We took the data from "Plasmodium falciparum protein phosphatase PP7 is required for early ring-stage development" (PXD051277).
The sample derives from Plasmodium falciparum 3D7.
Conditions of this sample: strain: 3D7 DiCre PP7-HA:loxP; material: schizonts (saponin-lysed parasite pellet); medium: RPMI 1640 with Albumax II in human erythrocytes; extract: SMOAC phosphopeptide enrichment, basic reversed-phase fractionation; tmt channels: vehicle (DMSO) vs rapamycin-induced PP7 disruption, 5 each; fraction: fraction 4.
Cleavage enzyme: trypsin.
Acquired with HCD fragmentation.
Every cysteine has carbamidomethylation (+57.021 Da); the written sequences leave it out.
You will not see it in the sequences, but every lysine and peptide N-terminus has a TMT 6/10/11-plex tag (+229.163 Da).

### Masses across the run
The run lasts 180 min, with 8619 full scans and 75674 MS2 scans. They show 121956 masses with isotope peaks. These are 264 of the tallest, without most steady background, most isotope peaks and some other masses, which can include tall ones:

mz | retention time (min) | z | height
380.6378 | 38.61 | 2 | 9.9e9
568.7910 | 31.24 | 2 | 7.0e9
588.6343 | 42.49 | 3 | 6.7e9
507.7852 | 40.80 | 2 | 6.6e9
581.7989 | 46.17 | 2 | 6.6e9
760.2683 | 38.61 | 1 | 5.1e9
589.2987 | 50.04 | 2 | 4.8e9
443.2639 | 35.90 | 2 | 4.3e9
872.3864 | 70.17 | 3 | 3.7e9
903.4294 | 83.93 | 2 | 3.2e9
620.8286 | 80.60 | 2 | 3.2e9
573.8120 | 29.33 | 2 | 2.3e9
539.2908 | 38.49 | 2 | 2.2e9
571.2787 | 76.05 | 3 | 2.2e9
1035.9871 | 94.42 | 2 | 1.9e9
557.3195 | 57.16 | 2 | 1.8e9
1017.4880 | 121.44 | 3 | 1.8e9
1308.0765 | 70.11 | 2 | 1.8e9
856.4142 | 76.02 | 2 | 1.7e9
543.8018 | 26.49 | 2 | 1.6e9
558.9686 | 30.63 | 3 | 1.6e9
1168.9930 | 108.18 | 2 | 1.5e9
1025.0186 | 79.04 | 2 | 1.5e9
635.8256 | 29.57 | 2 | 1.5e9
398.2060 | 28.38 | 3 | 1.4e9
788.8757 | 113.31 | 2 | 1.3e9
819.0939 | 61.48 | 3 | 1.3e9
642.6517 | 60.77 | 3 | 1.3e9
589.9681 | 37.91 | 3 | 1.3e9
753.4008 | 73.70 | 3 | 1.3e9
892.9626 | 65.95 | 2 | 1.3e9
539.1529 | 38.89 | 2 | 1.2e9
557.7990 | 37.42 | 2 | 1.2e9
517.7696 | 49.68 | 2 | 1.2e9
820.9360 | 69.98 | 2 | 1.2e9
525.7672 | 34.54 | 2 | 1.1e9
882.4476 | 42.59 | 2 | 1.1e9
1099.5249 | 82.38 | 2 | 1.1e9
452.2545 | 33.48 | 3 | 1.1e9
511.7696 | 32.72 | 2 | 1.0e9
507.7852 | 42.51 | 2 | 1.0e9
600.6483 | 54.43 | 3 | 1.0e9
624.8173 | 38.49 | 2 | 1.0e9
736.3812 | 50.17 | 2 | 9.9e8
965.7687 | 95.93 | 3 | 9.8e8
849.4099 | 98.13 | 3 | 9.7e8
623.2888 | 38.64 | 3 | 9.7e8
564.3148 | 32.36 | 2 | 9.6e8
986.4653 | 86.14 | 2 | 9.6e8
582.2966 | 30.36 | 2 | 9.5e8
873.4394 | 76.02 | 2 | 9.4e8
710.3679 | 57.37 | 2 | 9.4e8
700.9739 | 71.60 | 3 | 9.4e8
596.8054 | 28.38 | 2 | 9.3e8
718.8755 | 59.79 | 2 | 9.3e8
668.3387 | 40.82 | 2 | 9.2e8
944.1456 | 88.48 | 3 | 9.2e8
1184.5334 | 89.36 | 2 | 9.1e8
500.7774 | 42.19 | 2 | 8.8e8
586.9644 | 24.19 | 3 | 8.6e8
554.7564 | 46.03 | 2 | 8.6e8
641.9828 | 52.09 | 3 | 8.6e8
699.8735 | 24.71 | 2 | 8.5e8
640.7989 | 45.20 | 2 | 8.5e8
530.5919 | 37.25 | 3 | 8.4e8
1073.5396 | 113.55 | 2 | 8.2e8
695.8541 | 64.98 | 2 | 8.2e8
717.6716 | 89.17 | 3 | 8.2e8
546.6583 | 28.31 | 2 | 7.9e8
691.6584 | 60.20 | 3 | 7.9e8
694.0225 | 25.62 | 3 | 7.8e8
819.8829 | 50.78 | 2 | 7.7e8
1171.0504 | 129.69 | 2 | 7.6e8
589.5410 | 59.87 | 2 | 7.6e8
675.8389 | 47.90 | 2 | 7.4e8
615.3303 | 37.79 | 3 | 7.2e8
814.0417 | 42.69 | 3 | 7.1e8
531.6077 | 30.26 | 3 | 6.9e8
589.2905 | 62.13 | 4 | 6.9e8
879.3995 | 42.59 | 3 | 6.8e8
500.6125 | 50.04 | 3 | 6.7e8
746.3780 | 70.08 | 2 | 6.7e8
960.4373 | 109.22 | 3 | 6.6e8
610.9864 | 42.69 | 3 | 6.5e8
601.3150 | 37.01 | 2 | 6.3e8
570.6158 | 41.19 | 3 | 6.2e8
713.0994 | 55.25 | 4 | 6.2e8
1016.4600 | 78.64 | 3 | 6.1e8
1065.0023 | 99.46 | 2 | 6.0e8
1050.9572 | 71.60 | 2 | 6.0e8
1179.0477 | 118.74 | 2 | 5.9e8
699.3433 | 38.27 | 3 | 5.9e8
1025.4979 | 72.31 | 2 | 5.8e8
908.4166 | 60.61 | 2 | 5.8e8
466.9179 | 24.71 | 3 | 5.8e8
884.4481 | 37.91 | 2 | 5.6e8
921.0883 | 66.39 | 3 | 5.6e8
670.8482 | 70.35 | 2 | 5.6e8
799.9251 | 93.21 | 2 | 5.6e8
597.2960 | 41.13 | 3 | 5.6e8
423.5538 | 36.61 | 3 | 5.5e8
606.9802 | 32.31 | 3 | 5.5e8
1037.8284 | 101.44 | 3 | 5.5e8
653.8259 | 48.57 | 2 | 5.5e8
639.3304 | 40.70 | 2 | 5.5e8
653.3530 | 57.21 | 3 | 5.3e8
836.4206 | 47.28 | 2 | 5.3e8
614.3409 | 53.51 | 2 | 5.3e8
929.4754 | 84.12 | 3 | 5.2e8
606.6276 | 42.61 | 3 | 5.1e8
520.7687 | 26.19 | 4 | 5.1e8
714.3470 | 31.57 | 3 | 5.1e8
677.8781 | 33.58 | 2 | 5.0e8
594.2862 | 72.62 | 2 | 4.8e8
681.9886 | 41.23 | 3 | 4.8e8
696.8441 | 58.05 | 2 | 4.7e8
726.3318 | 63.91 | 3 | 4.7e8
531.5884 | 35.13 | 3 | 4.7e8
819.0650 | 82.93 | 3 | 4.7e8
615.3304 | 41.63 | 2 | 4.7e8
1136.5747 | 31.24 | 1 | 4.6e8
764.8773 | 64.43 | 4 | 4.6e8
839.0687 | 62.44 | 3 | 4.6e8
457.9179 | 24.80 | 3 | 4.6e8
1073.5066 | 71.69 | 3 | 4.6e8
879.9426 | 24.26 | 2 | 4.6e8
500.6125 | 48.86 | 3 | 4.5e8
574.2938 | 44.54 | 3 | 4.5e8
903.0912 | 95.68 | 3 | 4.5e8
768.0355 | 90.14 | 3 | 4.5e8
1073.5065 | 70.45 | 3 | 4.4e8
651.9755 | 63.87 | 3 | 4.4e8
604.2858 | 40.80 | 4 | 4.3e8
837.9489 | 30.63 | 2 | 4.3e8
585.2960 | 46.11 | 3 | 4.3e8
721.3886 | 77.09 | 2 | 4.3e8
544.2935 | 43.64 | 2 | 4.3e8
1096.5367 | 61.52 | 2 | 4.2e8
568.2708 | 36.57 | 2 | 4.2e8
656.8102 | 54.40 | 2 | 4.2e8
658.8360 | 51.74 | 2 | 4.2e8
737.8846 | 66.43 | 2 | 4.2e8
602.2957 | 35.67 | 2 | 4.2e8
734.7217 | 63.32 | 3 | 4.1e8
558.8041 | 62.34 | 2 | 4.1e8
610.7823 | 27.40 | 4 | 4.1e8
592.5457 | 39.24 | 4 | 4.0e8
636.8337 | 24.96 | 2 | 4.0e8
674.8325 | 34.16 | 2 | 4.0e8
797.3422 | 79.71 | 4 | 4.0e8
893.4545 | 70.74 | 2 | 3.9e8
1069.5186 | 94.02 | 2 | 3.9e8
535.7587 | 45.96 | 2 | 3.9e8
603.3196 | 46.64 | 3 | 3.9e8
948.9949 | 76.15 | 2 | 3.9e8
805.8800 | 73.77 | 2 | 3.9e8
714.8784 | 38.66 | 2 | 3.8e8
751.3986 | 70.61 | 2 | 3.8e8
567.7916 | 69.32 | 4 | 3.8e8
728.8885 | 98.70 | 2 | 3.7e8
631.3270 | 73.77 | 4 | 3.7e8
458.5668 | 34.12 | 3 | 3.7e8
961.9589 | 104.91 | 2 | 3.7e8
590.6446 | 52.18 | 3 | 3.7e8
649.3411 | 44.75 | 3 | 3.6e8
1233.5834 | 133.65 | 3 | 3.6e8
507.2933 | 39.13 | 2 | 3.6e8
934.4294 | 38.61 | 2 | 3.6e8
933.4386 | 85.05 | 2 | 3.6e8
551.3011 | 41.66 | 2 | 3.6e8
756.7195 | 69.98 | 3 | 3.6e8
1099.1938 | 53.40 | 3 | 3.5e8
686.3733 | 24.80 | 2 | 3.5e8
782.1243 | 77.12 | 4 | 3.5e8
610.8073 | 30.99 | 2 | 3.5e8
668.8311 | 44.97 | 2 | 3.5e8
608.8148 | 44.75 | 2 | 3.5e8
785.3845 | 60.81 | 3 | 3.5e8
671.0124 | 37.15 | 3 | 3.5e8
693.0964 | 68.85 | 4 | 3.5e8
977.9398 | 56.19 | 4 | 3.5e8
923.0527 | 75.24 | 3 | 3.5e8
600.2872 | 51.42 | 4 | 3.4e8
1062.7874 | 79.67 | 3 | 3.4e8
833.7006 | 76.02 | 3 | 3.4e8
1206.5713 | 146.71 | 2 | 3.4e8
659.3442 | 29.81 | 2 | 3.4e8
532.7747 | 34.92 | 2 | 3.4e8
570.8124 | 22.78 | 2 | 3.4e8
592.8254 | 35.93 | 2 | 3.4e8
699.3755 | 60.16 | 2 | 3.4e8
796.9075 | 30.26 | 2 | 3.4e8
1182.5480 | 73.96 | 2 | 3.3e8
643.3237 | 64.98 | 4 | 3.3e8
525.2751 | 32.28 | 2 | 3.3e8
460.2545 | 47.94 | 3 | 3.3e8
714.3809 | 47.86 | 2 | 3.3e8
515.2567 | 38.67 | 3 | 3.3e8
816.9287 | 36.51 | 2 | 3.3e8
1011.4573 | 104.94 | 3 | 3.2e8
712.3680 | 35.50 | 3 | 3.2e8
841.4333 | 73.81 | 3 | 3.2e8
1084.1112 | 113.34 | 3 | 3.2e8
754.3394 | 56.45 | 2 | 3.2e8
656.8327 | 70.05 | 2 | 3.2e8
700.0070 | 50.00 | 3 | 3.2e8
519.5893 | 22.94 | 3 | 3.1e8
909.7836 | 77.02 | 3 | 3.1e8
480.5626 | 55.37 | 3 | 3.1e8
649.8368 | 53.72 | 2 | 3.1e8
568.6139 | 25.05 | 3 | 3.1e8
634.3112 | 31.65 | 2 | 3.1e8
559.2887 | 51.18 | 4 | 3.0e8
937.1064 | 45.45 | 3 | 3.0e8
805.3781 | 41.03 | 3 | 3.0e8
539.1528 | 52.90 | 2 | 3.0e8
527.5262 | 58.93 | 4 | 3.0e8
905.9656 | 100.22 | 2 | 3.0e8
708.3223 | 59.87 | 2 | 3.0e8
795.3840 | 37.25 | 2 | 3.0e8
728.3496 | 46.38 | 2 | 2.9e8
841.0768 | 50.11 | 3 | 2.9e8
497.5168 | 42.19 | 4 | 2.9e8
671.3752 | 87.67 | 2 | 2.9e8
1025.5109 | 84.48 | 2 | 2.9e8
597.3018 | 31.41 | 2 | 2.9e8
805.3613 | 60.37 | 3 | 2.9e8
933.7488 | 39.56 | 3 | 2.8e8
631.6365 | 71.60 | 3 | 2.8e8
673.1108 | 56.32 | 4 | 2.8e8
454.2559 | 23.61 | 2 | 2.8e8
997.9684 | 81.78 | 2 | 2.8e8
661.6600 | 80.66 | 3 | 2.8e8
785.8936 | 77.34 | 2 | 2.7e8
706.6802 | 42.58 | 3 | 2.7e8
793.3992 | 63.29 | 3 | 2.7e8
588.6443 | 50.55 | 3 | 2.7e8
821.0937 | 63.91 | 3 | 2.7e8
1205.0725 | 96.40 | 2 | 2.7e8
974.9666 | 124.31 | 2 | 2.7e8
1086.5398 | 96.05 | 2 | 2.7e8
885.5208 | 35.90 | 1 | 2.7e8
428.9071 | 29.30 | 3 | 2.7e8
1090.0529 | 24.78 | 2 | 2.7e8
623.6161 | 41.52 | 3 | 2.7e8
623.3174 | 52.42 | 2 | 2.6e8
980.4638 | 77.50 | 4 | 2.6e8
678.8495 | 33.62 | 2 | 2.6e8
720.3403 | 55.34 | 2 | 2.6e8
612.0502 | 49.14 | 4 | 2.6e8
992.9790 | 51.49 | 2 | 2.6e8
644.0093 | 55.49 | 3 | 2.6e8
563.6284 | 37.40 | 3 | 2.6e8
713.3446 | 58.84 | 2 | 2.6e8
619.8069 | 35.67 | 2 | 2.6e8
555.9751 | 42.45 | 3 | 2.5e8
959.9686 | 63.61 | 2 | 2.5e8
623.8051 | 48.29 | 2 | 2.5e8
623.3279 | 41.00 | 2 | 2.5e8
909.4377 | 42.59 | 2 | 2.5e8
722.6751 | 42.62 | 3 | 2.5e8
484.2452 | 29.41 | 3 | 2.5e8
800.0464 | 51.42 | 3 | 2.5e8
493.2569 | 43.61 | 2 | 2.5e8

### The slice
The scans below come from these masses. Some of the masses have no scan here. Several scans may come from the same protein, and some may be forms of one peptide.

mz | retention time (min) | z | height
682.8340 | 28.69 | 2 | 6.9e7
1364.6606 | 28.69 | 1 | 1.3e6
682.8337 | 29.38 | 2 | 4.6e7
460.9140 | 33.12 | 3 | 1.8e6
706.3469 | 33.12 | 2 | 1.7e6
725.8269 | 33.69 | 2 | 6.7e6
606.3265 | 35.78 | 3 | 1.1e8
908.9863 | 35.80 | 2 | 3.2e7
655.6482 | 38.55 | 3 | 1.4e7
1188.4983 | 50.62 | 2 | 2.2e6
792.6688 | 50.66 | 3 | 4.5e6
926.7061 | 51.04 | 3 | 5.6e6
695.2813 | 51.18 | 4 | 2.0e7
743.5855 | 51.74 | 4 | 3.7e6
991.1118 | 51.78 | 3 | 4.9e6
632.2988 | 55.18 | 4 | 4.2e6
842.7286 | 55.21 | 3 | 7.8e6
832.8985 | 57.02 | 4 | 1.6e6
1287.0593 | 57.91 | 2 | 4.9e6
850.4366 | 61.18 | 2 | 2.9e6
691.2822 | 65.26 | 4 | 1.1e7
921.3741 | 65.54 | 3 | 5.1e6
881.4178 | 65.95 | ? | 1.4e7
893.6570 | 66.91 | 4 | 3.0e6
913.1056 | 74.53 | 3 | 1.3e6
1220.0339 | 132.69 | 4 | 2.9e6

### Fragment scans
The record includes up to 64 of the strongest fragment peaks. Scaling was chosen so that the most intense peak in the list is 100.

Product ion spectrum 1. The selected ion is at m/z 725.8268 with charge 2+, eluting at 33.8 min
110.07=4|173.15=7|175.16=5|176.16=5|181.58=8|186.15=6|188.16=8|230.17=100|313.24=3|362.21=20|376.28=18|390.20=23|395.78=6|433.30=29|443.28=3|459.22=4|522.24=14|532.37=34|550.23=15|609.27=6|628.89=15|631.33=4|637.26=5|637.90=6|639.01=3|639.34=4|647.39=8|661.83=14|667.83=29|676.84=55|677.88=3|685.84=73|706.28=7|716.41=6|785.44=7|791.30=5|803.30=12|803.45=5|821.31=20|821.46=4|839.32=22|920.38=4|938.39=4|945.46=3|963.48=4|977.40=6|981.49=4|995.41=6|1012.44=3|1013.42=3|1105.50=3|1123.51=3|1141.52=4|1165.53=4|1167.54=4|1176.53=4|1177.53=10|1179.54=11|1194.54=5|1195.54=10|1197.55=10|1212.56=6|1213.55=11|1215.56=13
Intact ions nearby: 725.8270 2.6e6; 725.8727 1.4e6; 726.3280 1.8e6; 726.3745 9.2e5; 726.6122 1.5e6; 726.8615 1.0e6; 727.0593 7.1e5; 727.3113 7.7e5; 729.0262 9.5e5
Peak assignments:
230.17 tag ion
676.84 p-H3PO4^2+
532.37 y3
433.30 y2
390.20 b1
821.31 b5-H3PO4
362.21 a1
376.28 y1
550.23 b2
522.24 a2
647.39 y4
706.28 b4-H3PO4
716.41 y5-H3PO4
609.27 a3
977.40 b7-H3PO4
637.26 b3
803.45 y6-H3PO4
963.48 y7-H3PO4
920.38 b6-H3PO4
Top hit: CCSS(ph)DVGK
Match confidence: high, 99%
Other candidates: none in contention
From: Threonylcarbamoyladenosine tRNA methylthiotransferase (PF3D7_0622200, C6KT59)

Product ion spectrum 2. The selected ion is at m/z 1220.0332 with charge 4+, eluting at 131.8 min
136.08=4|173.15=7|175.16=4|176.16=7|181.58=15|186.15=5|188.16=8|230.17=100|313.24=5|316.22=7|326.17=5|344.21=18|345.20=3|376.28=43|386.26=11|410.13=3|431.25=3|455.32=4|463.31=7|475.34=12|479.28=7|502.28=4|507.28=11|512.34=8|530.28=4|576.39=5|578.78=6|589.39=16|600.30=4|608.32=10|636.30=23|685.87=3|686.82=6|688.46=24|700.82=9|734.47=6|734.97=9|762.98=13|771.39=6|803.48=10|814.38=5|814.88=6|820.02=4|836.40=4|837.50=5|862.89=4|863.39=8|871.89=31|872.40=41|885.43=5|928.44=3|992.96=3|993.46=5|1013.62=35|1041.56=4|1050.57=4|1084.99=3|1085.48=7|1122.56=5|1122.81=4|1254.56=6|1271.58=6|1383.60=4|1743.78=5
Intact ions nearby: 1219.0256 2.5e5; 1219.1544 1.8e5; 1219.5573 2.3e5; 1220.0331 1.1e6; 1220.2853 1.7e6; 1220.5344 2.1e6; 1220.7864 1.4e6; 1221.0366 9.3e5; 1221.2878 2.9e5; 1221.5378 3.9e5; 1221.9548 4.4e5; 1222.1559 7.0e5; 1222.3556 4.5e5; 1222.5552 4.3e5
Peak assignments:
230.17 tag ion
376.28 y1
872.40 b12^2+ iso1
1013.62 y7
871.89 b12^2+
688.46 y4
636.30 b8^2+
344.21 b1
589.39 y3
762.98 y10^2+
475.34 y2
507.28 b2
608.32 b3
803.48 y5
700.82 b9^2+
734.97 y9^2+ iso1
512.34 internal GPK
863.39 b12-NH3^2+
316.22 a1
1085.48 b16-H3PO4^2+ iso1
479.28 a2
578.78 b7^2+
734.47 y9^2+
1271.58 b8
1254.56 b8-NH3
814.88 b11^2+ iso1
771.39 b4
326.17 internal PLD
814.38 b11^2+
885.43 b5
993.46 b14^2+ iso1
455.32 internal PK
862.89 b12-H2O^2+
136.08 imm(Y)
1383.60 b9-NH3
410.13 internal IES(ph)
928.44 b13^2+
992.96 b14^2+
1084.99 b16-H3PO4^2+
Top hit: NYTYNRDDEINDIES(ph)DNS(ph)S(ph)DNES(ph)IGPKPLDVNVK
Match confidence: fairly high, 90%
Other candidates: none in contention
From: Heat shock protein 86 family protein (PF3D7_0708500, Q8IC04)

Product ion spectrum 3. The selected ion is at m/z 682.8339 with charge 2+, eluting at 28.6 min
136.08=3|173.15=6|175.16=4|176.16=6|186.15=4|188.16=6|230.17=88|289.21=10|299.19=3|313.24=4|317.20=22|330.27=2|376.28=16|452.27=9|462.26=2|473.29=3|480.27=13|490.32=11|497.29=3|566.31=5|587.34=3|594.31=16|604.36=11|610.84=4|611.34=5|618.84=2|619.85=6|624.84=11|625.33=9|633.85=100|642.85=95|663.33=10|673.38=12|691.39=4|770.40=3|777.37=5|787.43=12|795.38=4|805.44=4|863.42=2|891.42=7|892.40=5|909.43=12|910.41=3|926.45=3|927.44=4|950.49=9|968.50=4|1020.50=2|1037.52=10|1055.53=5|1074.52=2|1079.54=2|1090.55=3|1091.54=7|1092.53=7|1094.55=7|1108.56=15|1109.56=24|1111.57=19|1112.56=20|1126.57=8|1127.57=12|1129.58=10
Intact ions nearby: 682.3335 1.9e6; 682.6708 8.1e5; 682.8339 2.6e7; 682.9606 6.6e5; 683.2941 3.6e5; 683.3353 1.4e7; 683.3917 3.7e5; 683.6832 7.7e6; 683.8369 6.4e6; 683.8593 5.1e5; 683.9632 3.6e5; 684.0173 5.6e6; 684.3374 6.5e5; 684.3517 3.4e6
Peak assignments:
633.85 p-H3PO4^2+
230.17 tag ion
317.20 b1
376.28 y1
594.31 b3
480.27 b2
673.38 y4-H3PO4
787.43 y5-H3PO4
604.36 y3
490.32 y2
663.33 b4-H3PO4
289.21 a1
452.27 a2
950.49 y6-H3PO4
891.42 b6-H3PO4
566.31 a3
777.37 b5-H3PO4
587.34 y3-NH3
136.08 imm(Y)
473.29 y2-NH3
462.26 b2-H2O
Top hit: SYNS(ph)NNK
Match confidence: high, 99%
Other candidates: none in contention
From: Heat shock protein 86 family protein (PF3D7_0708500, Q8IC04)

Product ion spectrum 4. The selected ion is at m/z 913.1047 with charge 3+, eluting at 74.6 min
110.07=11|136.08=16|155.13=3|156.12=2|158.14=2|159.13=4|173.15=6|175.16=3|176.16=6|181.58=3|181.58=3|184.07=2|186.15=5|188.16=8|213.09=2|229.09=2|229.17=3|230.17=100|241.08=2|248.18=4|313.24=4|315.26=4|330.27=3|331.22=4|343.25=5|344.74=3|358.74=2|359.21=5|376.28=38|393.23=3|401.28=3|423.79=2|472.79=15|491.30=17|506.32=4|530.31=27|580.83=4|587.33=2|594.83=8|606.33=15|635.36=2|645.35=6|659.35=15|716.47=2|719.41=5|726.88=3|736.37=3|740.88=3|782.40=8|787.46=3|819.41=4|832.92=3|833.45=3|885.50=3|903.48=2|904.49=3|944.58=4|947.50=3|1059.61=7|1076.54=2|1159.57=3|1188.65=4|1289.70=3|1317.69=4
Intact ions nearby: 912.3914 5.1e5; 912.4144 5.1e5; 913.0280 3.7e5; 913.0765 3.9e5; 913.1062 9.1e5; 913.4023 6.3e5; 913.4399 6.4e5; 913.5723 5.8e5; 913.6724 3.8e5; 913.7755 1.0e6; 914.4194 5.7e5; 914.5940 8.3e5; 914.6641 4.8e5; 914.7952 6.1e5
Peak assignments:
230.17 tag ion
376.28 y1
530.31 b5^2+
491.30 y2
136.08 imm(Y)
606.33 y3
472.79 b4^2+
659.35 b7^2+
782.40 b9-H3PO4^2+
594.83 b6^2+
1059.61 b5
719.41 y4
359.21 b1
944.58 b4
1317.69 b7
1188.65 b6
331.22 a1
833.45 y5
1159.57 y8-H3PO4
947.50 y6
1289.70 a7
740.88 b8^2+
716.47 b2
358.74 b2^2+
1076.54 y7
229.09 internal NN
Top hit: EKIDDEEYT(ph)ENNIDDK
Match confidence: high, 99%
Other candidates: none in contention
From: Heat shock protein 86 family protein (PF3D7_0708500, Q8IC04)

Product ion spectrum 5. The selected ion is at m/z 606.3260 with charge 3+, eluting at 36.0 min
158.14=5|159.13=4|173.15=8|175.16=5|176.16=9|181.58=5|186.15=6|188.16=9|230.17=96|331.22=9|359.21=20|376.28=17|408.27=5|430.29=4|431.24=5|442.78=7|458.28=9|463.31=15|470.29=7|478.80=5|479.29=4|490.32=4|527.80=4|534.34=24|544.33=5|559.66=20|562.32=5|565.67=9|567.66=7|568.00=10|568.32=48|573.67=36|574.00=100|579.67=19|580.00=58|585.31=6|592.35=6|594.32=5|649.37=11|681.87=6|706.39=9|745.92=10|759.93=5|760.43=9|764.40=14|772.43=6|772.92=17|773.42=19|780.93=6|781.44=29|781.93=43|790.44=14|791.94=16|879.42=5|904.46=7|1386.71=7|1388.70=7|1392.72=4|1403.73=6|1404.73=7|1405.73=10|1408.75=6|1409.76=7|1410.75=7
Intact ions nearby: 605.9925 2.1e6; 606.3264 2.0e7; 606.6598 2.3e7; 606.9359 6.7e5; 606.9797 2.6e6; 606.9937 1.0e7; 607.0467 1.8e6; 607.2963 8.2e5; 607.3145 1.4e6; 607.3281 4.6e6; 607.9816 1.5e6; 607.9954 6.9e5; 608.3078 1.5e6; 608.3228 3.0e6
Peak assignments:
230.17 tag ion
573.67 p-H3PO4^3+
359.21 b1
376.28 y1
463.31 y2
331.22 a1
706.39 y4
458.28 b2
904.46 y6-H3PO4
442.78 b4-H3PO4^2+
592.35 y3
408.27 b3^2+
430.29 a2
Top hit: EVKS(ph)ENESK
Match confidence: high, 99%
Other candidates: none in contention
From: Heat shock protein 86 family protein (PF3D7_0708500, Q8IC04)

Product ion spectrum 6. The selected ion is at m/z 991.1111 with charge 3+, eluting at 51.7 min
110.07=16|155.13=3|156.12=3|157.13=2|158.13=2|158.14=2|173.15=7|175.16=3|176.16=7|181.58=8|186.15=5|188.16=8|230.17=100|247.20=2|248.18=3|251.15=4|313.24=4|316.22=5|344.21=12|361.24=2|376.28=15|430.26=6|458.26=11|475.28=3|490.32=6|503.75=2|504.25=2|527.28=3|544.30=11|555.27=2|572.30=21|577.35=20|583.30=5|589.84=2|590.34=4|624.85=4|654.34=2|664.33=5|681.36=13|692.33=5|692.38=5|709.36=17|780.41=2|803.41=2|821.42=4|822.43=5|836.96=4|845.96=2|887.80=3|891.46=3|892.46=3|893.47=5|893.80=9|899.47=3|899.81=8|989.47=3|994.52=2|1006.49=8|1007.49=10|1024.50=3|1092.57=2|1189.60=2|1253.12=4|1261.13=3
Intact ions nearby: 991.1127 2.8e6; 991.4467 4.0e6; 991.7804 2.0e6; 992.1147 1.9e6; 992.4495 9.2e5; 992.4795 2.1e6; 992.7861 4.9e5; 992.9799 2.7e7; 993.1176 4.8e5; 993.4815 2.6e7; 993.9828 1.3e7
Peak assignments:
230.17 tag ion
572.30 b3
577.35 y3
709.36 b4
110.07 imm(H)
376.28 y1
681.36 a4
344.21 b1
458.26 b2
544.30 a3
1007.49 b7-H3PO4 iso1
1006.49 b7-H3PO4
430.26 a2
490.32 y2
316.22 a1
822.43 b5
664.33 y7-H2O^2+
692.33 b4-NH3
692.38 y4
821.42 y5
251.15 internal HL
892.46 b6-H3PO4 iso1
891.46 b6-H3PO4
589.84 y6^2+
803.41 y5-H2O
504.25 b7-H3PO4^2+ iso1
555.27 b3-NH3
503.75 b7-H3PO4^2+
Top hit: NNNHLS(ph)DIS(ph)QNS(ph)KEDSNK
Match confidence: fairly high, 90%
Other candidates: none in contention
From: Heat shock protein 86 family protein (PF3D7_0708500, Q8IC04)

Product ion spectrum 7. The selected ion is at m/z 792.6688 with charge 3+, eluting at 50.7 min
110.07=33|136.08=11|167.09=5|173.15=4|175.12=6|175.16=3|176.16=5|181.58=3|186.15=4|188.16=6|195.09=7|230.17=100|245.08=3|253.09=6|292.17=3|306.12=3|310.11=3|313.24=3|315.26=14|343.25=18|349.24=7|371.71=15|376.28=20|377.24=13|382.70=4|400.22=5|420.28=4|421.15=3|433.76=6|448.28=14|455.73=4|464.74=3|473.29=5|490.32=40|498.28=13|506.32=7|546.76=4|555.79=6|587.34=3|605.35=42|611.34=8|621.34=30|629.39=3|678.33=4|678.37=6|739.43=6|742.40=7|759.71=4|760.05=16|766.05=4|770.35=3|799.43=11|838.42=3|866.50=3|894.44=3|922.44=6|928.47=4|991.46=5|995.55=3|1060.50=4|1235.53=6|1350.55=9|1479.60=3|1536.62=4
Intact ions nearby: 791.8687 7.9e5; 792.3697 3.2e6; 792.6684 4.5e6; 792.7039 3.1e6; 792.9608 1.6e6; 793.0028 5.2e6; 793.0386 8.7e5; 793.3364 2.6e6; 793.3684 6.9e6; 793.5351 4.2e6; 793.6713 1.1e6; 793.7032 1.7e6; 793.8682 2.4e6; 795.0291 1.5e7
Peak assignments:
230.17 tag ion
605.35 y3
490.32 y2
110.07 imm(H)
621.34 b3
376.28 y1
343.25 b1
371.71 y4^2+
315.26 a1
799.43 y5
136.08 imm(Y)
1350.55 b10-H3PO4
506.32 b2
195.09 internal GH
742.40 y4
253.09 internal HD
922.44 b6
678.37 b4
1235.53 b9-H3PO4
167.09 internal GH-CO
473.29 y2-NH3
400.22 y5^2+
991.46 b7-H3PO4
455.73 y6-H2O^2+
1536.62 b12-H3PO4
928.47 y6
1479.60 b11-H3PO4
245.08 internal DE
310.11 internal GHD
464.74 y6^2+
894.44 a6
587.34 y3-H2O
Top hit: IYDGDES(ph)EDDEGHDNK
Match confidence: high, 99%
Other candidates: none in contention
From: Heat shock protein 86 family protein (PF3D7_0708500, Q8IC04)

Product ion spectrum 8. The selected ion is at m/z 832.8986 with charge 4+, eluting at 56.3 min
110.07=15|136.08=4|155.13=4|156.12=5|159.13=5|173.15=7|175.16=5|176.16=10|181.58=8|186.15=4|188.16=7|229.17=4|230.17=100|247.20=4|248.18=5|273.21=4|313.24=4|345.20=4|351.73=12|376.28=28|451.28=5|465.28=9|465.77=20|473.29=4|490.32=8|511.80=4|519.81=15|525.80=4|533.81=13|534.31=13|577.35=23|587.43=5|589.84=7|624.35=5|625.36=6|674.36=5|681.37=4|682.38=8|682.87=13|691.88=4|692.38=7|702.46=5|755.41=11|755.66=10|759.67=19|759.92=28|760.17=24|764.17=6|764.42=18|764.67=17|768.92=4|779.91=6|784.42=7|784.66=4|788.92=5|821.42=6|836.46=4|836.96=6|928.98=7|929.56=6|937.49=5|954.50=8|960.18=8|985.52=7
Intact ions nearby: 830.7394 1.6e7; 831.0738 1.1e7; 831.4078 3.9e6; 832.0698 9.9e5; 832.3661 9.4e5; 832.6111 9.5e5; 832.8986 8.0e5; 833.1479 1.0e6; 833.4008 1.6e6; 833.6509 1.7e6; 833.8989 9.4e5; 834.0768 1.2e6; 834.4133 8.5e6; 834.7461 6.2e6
Compared with scan 6, the neutral mass is about 357.25 Da heavier. Shared peaks include scan 6's y1, y2, y3, y4, y5 and y6^2+. Moved by the same mass: scan 6's b3 to 929.56 (b4 here).
Peak assignments:
230.17 tag ion
376.28 y1
577.35 y3
110.07 imm(H)
682.87 b8-H3PO4^2+ iso1
534.31 b5^2+ iso1
533.81 b5^2+
465.28 b4^2+
682.38 b8-H3PO4^2+
490.32 y2
589.84 y6^2+
692.38 y4
821.42 y5
929.56 b4
587.43 b1
624.35 y7-H3PO4^2+
674.36 y4-H2O
681.37 y8-H3PO4^2+
473.29 y2-NH3
Top hit: KNNNHLS(ph)DIS(ph)QNS(ph)KEDSNK
Match confidence: fairly high, 95%
Other candidates: none in contention
From: Heat shock protein 86 family protein (PF3D7_0708500, Q8IC04)

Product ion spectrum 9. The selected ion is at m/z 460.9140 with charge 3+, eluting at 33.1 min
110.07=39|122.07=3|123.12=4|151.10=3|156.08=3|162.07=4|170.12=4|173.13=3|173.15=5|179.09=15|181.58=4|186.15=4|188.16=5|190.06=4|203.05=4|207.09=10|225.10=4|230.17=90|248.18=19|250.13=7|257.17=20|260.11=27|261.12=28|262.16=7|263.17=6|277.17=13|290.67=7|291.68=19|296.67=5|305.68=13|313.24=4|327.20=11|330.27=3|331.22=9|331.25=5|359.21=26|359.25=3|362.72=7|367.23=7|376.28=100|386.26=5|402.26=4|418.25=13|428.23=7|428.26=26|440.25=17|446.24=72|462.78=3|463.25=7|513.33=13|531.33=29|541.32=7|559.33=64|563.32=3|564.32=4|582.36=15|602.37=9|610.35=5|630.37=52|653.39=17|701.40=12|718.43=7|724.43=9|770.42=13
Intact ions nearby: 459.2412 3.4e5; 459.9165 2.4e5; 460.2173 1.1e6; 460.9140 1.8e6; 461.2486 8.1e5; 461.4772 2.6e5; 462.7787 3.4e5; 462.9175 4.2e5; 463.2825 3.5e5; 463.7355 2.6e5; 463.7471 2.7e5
Peak assignments:
376.28 y1
230.17 tag ion
446.24 b2
559.33 b3
630.37 b4
110.07 imm(H)
531.33 a3
428.26 p-H3PO4^3+
359.21 b1
257.17 y2^2+
291.68 y3-H3PO4^2+
653.39 y4-H3PO4
582.36 y3-H3PO4
770.42 b6-H3PO4
513.33 y2
418.25 a2
701.40 b5
327.20 y4-H3PO4^2+
602.37 a4
724.43 y5-H3PO4
331.22 a1
428.23 b2-H2O
541.32 b3-H2O
362.72 y5-H3PO4^2+
462.78 y7-H3PO4^2+
359.25 y1-NH3
Top hit: ESLAAS(ph)HK
Match confidence: high, 99%
Other candidates: none in contention
From: Heat shock protein 86 family protein (PF3D7_0708500, Q8IC04)

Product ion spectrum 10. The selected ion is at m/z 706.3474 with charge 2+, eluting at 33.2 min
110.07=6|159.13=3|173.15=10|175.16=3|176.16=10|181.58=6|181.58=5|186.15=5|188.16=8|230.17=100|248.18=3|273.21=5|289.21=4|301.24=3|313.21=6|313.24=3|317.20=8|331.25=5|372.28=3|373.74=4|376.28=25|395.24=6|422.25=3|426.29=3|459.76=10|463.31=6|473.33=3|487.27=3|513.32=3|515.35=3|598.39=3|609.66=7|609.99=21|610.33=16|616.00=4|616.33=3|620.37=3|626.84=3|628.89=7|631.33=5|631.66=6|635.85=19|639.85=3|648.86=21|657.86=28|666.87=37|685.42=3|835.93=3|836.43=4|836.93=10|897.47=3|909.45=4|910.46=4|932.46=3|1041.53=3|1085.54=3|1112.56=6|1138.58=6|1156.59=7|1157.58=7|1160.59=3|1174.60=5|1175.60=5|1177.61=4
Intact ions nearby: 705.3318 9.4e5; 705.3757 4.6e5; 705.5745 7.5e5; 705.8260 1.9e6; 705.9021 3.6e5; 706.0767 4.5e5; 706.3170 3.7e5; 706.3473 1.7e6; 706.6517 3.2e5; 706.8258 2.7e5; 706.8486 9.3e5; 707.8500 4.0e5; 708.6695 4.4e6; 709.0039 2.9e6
Peak assignments:
230.17 tag ion
376.28 y1
317.20 b1
463.31 y2
289.21 a1
487.27 b3-H3PO4
Top hit: STS(ph)NSYSK
Match confidence: very low, 30%
Other candidates: ST(ph)SNSYSK (very low, 25%); STSNS(ph)YSK (very low, 20%); STSNSY(ph)SK (very low, 10%)
These differ only in where the modification sits.
From: Heat shock protein 86 family protein (PF3D7_0708500, Q8IC04)

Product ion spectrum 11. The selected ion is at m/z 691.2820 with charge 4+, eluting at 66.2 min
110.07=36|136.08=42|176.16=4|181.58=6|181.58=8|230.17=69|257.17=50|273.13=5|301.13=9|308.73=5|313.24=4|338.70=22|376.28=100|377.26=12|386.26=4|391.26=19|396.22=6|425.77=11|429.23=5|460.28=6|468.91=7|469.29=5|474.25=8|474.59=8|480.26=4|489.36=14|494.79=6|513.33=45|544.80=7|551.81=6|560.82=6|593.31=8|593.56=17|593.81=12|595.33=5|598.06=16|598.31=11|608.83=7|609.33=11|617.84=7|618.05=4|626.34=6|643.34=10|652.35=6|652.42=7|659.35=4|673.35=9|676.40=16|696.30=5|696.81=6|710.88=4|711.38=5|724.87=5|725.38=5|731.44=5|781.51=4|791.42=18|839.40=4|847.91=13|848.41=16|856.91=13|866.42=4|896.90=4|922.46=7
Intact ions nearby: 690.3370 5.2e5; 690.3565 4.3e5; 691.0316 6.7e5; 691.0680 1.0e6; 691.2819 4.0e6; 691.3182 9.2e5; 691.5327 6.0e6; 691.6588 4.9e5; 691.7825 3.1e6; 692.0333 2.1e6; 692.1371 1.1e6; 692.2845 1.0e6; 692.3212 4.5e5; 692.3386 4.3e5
Peak assignments:
376.28 y1
230.17 tag ion
257.17 y2^2+
513.33 y2
136.08 imm(Y)
110.07 imm(H)
338.70 y3^2+
391.26 b3^2+
791.42 y4
676.40 y3
425.77 b4-H3PO4^2+
301.13 internal YH
922.46 y5
396.22 y4^2+
273.13 internal YH-CO
469.29 b5-H3PO4^2+
781.51 b3
Top hit: GKHS(ph)SS(ph)NNS(ph)Y(ph)MDYHK
Match confidence: low, 50%
Other candidates: GKHS(ph)S(ph)S(ph)NNS(ph)YMDYHK (very low, 20%); GKHS(ph)S(ph)S(ph)NNSY(ph)MDYHK (very low, 10%); GKHSS(ph)S(ph)NNS(ph)Y(ph)MDYHK (very low, 10%)
These differ only in where the modification sits.
From: Heat shock protein 86 family protein (PF3D7_0708500, Q8IC04)

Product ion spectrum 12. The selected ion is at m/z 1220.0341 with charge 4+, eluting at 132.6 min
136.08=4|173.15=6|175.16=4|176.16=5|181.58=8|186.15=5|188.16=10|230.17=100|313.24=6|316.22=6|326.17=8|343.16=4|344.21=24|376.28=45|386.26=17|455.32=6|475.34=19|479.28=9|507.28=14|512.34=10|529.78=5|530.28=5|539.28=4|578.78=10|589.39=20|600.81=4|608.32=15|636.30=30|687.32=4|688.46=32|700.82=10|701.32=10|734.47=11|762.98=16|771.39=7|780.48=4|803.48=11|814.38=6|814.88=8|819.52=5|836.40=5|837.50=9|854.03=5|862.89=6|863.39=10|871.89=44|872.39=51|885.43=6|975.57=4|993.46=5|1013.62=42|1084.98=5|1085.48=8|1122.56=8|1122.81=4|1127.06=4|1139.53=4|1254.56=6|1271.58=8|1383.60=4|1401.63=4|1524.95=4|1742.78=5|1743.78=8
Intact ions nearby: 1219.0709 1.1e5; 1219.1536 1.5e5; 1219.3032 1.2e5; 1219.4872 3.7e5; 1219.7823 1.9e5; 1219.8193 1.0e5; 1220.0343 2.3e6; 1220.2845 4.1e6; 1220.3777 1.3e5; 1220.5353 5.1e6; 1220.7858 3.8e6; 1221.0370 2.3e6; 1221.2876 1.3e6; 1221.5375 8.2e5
Same precursor as scan 2. The peaks in common include that scan's y1, y2, y3, y4, y5, y7, y9^2+ and y10^2+.
Peak assignments:
230.17 tag ion
872.39 b12^2+ iso1
376.28 y1
871.89 b12^2+
1013.62 y7
688.46 y4
636.30 b8^2+
344.21 b1
589.39 y3
475.34 y2
762.98 y10^2+
608.32 b3
507.28 b2
803.48 y5
734.47 y9^2+
512.34 internal GPK
578.78 b7^2+
701.32 b9^2+ iso1
700.82 b9^2+
863.39 b12-NH3^2+
479.28 a2
1271.58 b8
814.88 b11^2+ iso1
1085.48 b16-H3PO4^2+ iso1
326.17 internal PLD
1743.78 b12 iso1
771.39 b4
814.38 b11^2+
862.89 b12-H2O^2+
885.43 b5
316.22 a1
455.32 internal PK
1254.56 b8-NH3
1084.98 b16-H3PO4^2+
1742.78 b12
819.52 y11^2+
854.03 y12-H3PO4^2+
1383.60 b9-NH3
1139.53 b7-NH3
136.08 imm(Y)
975.57 y14-H3PO4^2+
343.16 internal IND
780.48 internal PKPLD
539.28 internal PLDVN
1524.95 y10
Top hit: NYTYNRDDEINDIES(ph)DNS(ph)S(ph)DNES(ph)IGPKPLDVNVK
Match confidence: fairly high, 95%
Other candidates: none in contention
From: Heat shock protein 86 family protein (PF3D7_0708500, Q8IC04)

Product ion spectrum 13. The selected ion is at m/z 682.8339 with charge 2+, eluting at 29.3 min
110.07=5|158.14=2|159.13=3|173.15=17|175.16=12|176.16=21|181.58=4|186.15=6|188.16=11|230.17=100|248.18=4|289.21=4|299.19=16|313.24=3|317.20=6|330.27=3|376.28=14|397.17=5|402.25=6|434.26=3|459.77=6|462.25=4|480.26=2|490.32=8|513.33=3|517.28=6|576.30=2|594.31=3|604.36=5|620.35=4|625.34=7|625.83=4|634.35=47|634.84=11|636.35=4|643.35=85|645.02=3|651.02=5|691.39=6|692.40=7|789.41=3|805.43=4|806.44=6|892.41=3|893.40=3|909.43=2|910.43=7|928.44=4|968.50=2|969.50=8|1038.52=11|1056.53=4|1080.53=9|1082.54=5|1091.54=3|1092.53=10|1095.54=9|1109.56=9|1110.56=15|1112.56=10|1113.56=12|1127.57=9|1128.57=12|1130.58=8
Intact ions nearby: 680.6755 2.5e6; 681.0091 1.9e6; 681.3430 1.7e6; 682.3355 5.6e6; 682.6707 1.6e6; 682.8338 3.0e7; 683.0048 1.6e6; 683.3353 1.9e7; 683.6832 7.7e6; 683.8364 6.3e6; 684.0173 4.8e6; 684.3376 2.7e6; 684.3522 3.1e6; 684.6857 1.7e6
Same precursor as scan 3. A modification may sit on another residue here, which would move the fragments between the two sites. The peaks in common include scan 3's y1, y2 and y3.
Peak assignments:
230.17 tag ion
376.28 y1
490.32 y2
691.39 y4
604.36 y3
397.17 b1
462.25 b2-H3PO4
805.43 y5
968.50 y6
576.30 b3-H3PO4
Top hit: S(ph)YNSNNK
Match confidence: fairly high, 90%
Other candidates: none in contention
From: Heat shock protein 86 family protein (PF3D7_0708500, Q8IC04)

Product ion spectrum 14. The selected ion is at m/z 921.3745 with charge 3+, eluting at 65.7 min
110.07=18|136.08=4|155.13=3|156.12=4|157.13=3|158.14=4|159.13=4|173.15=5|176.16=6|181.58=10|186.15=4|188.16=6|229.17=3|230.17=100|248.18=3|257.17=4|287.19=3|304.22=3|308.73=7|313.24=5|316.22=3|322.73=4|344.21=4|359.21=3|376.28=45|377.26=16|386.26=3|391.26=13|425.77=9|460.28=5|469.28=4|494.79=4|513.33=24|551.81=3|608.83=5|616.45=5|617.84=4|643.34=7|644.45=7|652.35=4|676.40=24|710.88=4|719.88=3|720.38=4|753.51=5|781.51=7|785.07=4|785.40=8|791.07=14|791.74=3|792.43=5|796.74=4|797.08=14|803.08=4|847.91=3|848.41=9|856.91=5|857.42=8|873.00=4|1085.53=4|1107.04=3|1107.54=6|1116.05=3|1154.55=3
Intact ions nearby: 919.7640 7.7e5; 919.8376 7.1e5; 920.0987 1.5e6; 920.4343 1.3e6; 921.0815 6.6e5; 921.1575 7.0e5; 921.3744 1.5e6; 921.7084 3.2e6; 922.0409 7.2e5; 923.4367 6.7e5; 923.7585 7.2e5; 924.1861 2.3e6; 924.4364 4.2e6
Peak assignments:
230.17 tag ion
376.28 y1
513.33 y2
676.40 y3
110.07 imm(H)
391.26 b3^2+
425.77 b4-H3PO4^2+
781.51 b3
644.45 b2
753.51 a3
616.45 a2
257.17 y2^2+
1085.53 y6
136.08 imm(Y)
322.73 b2^2+
1154.55 y7-H3PO4
287.19 b1
Top hit: GKHS(ph)S(ph)S(ph)NNS(ph)YMDYHK
Match confidence: fairly high, 90%
Other candidates: none in contention
From: Heat shock protein 86 family protein (PF3D7_0708500, Q8IC04)

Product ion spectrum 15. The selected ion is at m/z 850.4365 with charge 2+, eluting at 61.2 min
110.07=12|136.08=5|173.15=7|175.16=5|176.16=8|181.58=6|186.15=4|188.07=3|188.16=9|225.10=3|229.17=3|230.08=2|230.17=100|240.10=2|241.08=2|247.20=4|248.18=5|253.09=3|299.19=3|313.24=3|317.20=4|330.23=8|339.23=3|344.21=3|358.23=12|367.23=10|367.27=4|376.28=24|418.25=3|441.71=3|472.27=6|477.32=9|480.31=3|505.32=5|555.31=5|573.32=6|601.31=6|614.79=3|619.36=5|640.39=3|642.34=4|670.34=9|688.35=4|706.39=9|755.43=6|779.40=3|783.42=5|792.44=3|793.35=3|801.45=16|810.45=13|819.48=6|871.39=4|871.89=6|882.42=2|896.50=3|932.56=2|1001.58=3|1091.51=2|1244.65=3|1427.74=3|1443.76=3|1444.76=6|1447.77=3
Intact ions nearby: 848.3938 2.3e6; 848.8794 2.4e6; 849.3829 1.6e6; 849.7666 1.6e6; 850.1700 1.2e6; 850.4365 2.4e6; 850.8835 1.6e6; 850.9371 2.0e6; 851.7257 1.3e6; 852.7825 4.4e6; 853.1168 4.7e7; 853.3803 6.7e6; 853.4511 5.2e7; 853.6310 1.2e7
Peak assignments:
230.17 tag ion
376.28 y1
801.45 p-H3PO4^2+
358.23 b1
706.39 y4
670.34 b4-H3PO4
330.23 a1
472.27 b2
573.32 a3
601.31 b3
819.48 y5
783.42 b5-H3PO4
619.36 y3
505.32 y2
896.50 b6-H3PO4
1001.58 y7-H3PO4
932.56 y6
Top hit: QNES(ph)ILSNEK
Match confidence: high, 99%
Other candidates: none in contention
From: Heat shock protein 86 family protein (PF3D7_0708500, Q8IC04)

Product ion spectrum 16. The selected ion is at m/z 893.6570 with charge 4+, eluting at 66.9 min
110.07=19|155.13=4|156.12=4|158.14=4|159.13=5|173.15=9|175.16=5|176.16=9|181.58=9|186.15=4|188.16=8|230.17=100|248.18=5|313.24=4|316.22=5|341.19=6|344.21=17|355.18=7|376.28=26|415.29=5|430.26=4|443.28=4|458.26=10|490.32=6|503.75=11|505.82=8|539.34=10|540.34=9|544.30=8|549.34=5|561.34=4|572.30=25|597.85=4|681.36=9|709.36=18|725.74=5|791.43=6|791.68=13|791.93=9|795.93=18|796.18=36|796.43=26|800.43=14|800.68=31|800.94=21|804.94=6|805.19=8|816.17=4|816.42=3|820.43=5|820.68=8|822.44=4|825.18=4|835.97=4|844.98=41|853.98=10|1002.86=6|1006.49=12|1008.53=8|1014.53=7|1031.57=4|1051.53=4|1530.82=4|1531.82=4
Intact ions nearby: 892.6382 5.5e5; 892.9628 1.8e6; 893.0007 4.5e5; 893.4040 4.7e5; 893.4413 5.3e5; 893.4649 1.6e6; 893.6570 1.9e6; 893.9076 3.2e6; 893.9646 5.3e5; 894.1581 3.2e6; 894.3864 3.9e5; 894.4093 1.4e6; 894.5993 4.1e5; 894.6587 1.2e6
Peak assignments: no ion series assigned
Top hit: not identified

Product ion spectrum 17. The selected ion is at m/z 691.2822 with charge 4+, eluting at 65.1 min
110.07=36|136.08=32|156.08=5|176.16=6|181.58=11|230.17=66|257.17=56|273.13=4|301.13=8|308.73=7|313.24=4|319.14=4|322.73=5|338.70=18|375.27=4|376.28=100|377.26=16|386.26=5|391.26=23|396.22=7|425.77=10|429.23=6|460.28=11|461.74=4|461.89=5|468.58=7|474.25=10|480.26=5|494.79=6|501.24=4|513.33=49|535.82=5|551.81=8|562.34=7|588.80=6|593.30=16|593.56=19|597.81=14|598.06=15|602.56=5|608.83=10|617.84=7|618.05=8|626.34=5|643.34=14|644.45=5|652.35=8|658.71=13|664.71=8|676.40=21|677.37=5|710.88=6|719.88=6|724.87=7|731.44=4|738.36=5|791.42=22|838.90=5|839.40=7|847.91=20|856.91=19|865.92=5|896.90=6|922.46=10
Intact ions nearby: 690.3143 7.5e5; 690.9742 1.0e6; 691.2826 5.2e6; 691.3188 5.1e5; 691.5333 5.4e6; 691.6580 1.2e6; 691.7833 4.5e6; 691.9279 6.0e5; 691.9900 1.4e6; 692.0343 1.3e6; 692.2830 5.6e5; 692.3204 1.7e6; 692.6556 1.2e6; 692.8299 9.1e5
Peak assignments:
376.28 y1
230.17 tag ion
257.17 y2^2+
513.33 y2
110.07 imm(H)
136.08 imm(Y)
391.26 b3^2+
791.42 y4
676.40 y3
338.70 y3^2+
425.77 b4-H3PO4^2+
922.46 y5
301.13 internal YH
396.22 y4^2+
322.73 b2^2+
644.45 b2
461.74 y5^2+
273.13 internal YH-CO
Top hit: GKHS(ph)S(ph)S(ph)NNS(ph)YMDYHK
Match confidence: low, 45%
Other candidates: GKHS(ph)S(ph)S(ph)NNSY(ph)MDYHK (very low, 20%); GKHS(ph)SS(ph)NNS(ph)Y(ph)MDYHK (very low, 15%); GKHS(ph)S(ph)SNNS(ph)Y(ph)MDYHK (very low, 15%)
These differ only in where the modification sits.
From: Heat shock protein 86 family protein (PF3D7_0708500, Q8IC04)

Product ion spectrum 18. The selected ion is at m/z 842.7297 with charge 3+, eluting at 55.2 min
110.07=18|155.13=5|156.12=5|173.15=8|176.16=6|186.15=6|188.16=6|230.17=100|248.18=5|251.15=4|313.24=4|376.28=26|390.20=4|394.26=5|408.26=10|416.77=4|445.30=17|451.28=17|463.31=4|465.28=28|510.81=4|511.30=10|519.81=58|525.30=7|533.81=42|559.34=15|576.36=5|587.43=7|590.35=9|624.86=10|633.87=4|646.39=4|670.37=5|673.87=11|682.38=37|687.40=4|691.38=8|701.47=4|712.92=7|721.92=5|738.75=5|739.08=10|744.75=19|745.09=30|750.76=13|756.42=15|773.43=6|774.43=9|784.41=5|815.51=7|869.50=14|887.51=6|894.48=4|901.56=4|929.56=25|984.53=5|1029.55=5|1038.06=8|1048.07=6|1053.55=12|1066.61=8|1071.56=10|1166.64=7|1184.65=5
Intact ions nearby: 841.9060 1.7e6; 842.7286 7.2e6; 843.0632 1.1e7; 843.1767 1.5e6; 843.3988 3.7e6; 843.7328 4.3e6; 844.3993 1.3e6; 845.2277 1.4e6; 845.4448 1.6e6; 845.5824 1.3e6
Against scan 8, this peptide measures about 802.40 Da lighter. Shared peaks include that scan's b1, b4, b4^2+, b5^2+ and y1.
Peak assignments:
230.17 tag ion
533.81 b5^2+
682.38 b8-H3PO4^2+
465.28 b4^2+
376.28 y1
929.56 b4
110.07 imm(H)
445.30 y2-H3PO4
559.34 y3-H3PO4
408.26 b3^2+
624.86 b7-H3PO4^2+
590.35 b6^2+
1066.61 b5
815.51 b3
587.43 b1
525.30 b5-NH3^2+
901.56 a4
701.47 b2
687.40 y4-H3PO4
Top hit: KNNNHLS(ph)DIS(ph)QNS(ph)K
Match confidence: high, 98%
Other candidates: none in contention
From: Heat shock protein 86 family protein (PF3D7_0708500, Q8IC04)

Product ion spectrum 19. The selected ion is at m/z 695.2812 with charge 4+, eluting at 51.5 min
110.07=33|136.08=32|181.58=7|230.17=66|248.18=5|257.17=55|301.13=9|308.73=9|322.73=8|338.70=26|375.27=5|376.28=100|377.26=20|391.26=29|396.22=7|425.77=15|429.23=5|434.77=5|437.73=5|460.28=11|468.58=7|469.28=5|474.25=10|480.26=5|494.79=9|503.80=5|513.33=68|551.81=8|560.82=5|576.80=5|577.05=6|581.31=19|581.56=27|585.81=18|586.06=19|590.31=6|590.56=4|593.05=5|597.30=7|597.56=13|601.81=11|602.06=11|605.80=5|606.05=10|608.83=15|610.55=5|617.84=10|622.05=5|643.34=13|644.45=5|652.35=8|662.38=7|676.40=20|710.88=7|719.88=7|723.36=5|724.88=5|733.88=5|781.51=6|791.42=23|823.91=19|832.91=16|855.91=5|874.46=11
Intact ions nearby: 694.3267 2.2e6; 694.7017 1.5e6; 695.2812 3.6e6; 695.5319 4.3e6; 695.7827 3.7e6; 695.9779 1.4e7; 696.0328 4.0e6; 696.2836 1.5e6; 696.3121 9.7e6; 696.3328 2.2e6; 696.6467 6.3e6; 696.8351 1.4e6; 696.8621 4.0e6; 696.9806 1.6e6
Peak assignments:
376.28 y1
513.33 y2
230.17 tag ion
257.17 y2^2+
110.07 imm(H)
136.08 imm(Y)
391.26 b3^2+
338.70 y3^2+
791.42 y4
676.40 y3
425.77 b4-H3PO4^2+
874.46 y5-CH4SO
301.13 internal YH
322.73 b2^2+
396.22 y4^2+
781.51 b3
469.28 b5-H3PO4^2+
644.45 b2
Top hit: GKHS(ph)SS(ph)NNS(ph)Y(ph)M(ox)DYHK
Match confidence: low, 40%
Other candidates: GKHSS(ph)S(ph)NNS(ph)Y(ph)M(ox)DYHK (very low, 35%); GKHS(ph)S(ph)S(ph)NNS(ph)YM(ox)DYHK (very low, 10%); GKHS(ph)S(ph)S(ph)NNSY(ph)M(ox)DYHK (very low, 5%)
These differ only in where the modification sits.
From: Heat shock protein 86 family protein (PF3D7_0708500, Q8IC04)

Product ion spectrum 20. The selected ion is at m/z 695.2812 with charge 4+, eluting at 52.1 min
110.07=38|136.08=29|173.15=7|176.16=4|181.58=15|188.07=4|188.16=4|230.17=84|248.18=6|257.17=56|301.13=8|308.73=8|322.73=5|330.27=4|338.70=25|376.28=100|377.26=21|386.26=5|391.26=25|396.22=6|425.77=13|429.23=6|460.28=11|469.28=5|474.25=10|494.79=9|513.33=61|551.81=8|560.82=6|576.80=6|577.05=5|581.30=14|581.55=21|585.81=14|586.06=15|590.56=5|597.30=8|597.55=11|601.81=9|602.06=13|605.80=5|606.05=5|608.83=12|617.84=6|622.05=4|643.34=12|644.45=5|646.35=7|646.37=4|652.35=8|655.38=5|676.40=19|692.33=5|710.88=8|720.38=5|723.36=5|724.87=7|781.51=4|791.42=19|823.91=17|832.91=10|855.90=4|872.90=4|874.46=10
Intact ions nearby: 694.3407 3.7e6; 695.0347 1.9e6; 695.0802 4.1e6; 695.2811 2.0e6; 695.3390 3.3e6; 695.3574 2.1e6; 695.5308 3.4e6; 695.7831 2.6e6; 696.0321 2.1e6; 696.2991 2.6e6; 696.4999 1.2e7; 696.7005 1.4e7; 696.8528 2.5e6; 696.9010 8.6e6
Against scan 14, the neutral mass is about 15.99 Da heavier. The peaks in common include scan 14's b2, b2^2+, b3, b3^2+, y1, y2, y2^2+ and y3.
Peak assignments:
376.28 y1
230.17 tag ion
513.33 y2
257.17 y2^2+
110.07 imm(H)
136.08 imm(Y)
391.26 b3^2+
338.70 y3^2+
791.42 y4
676.40 y3
425.77 b4-H3PO4^2+
874.46 y5-CH4SO
301.13 internal YH
396.22 y4^2+
322.73 b2^2+
644.45 b2
469.28 b5-H3PO4^2+
781.51 b3
Top hit: GKHS(ph)SS(ph)NNS(ph)Y(ph)M(ox)DYHK
Match confidence: low, 55%
Other candidates: GKHS(ph)S(ph)S(ph)NNS(ph)YM(ox)DYHK (very low, 20%); GKHS(ph)S(ph)S(ph)NNSY(ph)M(ox)DYHK (very low, 10%); GKHS(ph)S(ph)SNNS(ph)Y(ph)M(ox)DYHK (very low, 10%)
These differ only in where the modification sits.
From: Heat shock protein 86 family protein (PF3D7_0708500, Q8IC04)

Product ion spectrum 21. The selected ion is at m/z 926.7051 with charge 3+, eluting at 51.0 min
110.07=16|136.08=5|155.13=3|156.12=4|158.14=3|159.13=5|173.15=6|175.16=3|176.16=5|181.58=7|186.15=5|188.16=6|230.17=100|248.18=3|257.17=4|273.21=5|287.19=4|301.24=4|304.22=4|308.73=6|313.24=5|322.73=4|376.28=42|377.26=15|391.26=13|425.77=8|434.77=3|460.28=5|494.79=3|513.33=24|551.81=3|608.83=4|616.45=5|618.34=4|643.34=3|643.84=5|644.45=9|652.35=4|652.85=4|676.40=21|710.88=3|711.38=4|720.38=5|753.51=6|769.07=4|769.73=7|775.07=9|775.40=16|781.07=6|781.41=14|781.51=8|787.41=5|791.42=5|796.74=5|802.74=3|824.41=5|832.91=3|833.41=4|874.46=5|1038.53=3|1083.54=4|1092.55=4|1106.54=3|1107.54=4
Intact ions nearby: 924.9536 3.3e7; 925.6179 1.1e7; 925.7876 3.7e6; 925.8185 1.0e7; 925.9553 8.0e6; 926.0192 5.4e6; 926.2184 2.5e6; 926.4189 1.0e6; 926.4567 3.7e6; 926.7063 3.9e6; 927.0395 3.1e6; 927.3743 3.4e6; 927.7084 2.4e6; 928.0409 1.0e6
Peak assignments:
230.17 tag ion
376.28 y1
513.33 y2
676.40 y3
110.07 imm(H)
391.26 b3^2+
644.45 b2
425.77 b4-H3PO4^2+
781.51 b3
753.51 a3
616.45 a2
136.08 imm(Y)
874.46 y5-CH4SO
791.42 y4
257.17 y2^2+
287.19 b1
322.73 b2^2+
Top hit: GKHS(ph)S(ph)S(ph)NNS(ph)YM(ox)DYHK
Match confidence: very low, 35%
Other candidates: GKHS(ph)S(ph)S(ph)NNSY(ph)M(ox)DYHK (very low, 15%); GKHS(ph)S(ph)SNNS(ph)Y(ph)M(ox)DYHK (very low, 15%); GKHS(ph)SS(ph)NNS(ph)Y(ph)M(ox)DYHK (very low, 15%); another sequence or form (very low, 20%)
These differ only in where the modification sits.
From: Heat shock protein 86 family protein (PF3D7_0708500, Q8IC04)

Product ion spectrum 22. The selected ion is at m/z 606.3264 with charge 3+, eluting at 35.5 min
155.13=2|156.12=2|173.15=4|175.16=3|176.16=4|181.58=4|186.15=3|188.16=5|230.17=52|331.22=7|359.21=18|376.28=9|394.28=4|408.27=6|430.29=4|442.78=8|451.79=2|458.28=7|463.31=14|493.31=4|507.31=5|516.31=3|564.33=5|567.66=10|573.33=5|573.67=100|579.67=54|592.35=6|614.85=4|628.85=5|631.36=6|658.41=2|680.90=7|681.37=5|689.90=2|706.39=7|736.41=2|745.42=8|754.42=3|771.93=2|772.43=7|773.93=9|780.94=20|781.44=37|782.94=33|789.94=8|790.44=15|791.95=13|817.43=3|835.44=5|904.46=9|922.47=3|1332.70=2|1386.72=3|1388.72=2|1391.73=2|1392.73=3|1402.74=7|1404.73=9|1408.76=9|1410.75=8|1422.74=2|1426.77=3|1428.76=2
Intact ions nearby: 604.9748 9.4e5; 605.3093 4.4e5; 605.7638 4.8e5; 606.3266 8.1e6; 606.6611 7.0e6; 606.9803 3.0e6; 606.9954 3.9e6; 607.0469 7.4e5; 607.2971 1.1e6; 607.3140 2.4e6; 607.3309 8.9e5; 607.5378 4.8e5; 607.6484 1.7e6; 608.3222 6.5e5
The same precursor as scan 5. The peaks in common include that scan's b1, b2, b3^2+, y1, y2, y3 and y4.
Peak assignments:
573.67 p-H3PO4^3+
230.17 tag ion
359.21 b1
463.31 y2
376.28 y1
904.46 y6-H3PO4
442.78 b4-H3PO4^2+
458.28 b2
331.22 a1
706.39 y4
680.90 y8-H3PO4^2+
408.27 b3^2+
631.36 y7-H3PO4^2+
592.35 y3
507.31 b5-H3PO4^2+
564.33 b6-H3PO4^2+
628.85 b7-H3PO4^2+
835.44 y5
430.29 a2
817.43 y5-H2O
Top hit: EVKS(ph)ENESK
Match confidence: high, 99%
Other candidates: none in contention
From: Heat shock protein 86 family protein (PF3D7_0708500, Q8IC04)

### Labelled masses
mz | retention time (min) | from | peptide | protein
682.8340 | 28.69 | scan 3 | SYNS(ph)NNK | Heat shock protein 86 family protein (Q8IC04)
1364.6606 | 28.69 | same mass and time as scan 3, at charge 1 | SYNS(ph)NNK | Heat shock protein 86 family protein (Q8IC04)
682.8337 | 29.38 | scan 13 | S(ph)YNSNNK | Heat shock protein 86 family protein (Q8IC04)
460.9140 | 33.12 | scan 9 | ESLAAS(ph)HK | Heat shock protein 86 family protein (Q8IC04)
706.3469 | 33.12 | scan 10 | STS(ph)NSYSK (site uncertain) | Heat shock protein 86 family protein (Q8IC04)
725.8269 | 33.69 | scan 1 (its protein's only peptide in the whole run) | CCSS(ph)DVGK | Threonylcarbamoyladenosine tRNA methylthiotransferase (C6KT59) (rests on one peptide)
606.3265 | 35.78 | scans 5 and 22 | EVKS(ph)ENESK | Heat shock protein 86 family protein (Q8IC04)
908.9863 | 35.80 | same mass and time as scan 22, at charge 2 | EVKS(ph)ENESK | Heat shock protein 86 family protein (Q8IC04)
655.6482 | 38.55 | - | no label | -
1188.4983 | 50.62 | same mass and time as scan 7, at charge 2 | IYDGDES(ph)EDDEGHDNK | Heat shock protein 86 family protein (Q8IC04)
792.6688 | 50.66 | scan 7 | IYDGDES(ph)EDDEGHDNK | Heat shock protein 86 family protein (Q8IC04)
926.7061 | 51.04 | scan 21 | GKHS(ph)S(ph)S(ph)NNS(ph)YM(ox)DYHK (site uncertain) | Heat shock protein 86 family protein (Q8IC04)
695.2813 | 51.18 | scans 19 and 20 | GKHS(ph)SS(ph)NNS(ph)Y(ph)M(ox)DYHK (site uncertain) | Heat shock protein 86 family protein (Q8IC04)
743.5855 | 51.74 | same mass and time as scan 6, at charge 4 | NNNHLS(ph)DIS(ph)QNS(ph)KEDSNK | Heat shock protein 86 family protein (Q8IC04)
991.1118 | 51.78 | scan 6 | NNNHLS(ph)DIS(ph)QNS(ph)KEDSNK | Heat shock protein 86 family protein (Q8IC04)
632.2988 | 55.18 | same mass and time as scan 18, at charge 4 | KNNNHLS(ph)DIS(ph)QNS(ph)K | Heat shock protein 86 family protein (Q8IC04)
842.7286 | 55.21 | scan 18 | KNNNHLS(ph)DIS(ph)QNS(ph)K | Heat shock protein 86 family protein (Q8IC04)
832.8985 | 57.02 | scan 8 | KNNNHLS(ph)DIS(ph)QNS(ph)KEDSNK | Heat shock protein 86 family protein (Q8IC04)
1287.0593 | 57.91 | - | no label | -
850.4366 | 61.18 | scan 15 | QNES(ph)ILSNEK | Heat shock protein 86 family protein (Q8IC04)
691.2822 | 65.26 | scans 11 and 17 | GKHS(ph)SS(ph)NNS(ph)Y(ph)MDYHK (site uncertain) | Heat shock protein 86 family protein (Q8IC04)
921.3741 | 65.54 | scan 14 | GKHS(ph)S(ph)S(ph)NNS(ph)YMDYHK | Heat shock protein 86 family protein (Q8IC04)
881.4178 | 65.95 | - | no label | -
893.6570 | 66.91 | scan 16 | no label | -
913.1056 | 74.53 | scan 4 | EKIDDEEYT(ph)ENNIDDK | Heat shock protein 86 family protein (Q8IC04)
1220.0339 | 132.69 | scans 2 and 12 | NYTYNRDDEINDIES(ph)DNS(ph)S(ph)DNES(ph)IGPKPLDVNVK | Heat shock protein 86 family protein (Q8IC04)

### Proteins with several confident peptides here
- Scans 2, 3, 4, 5, 6, 7, 8, 9, 10, 11, 12, 13, 14, 15, 17, 18, 19, 20, 21 and 22: 12 peptides of Heat shock protein 86 family protein (PF3D7_0708500, Q8IC04). These scans cover residues 28-35, 110-125, 159-166, 203-217, 285-291, 452-460, 710-728, 745-794 and 901-910 of its 912 residues.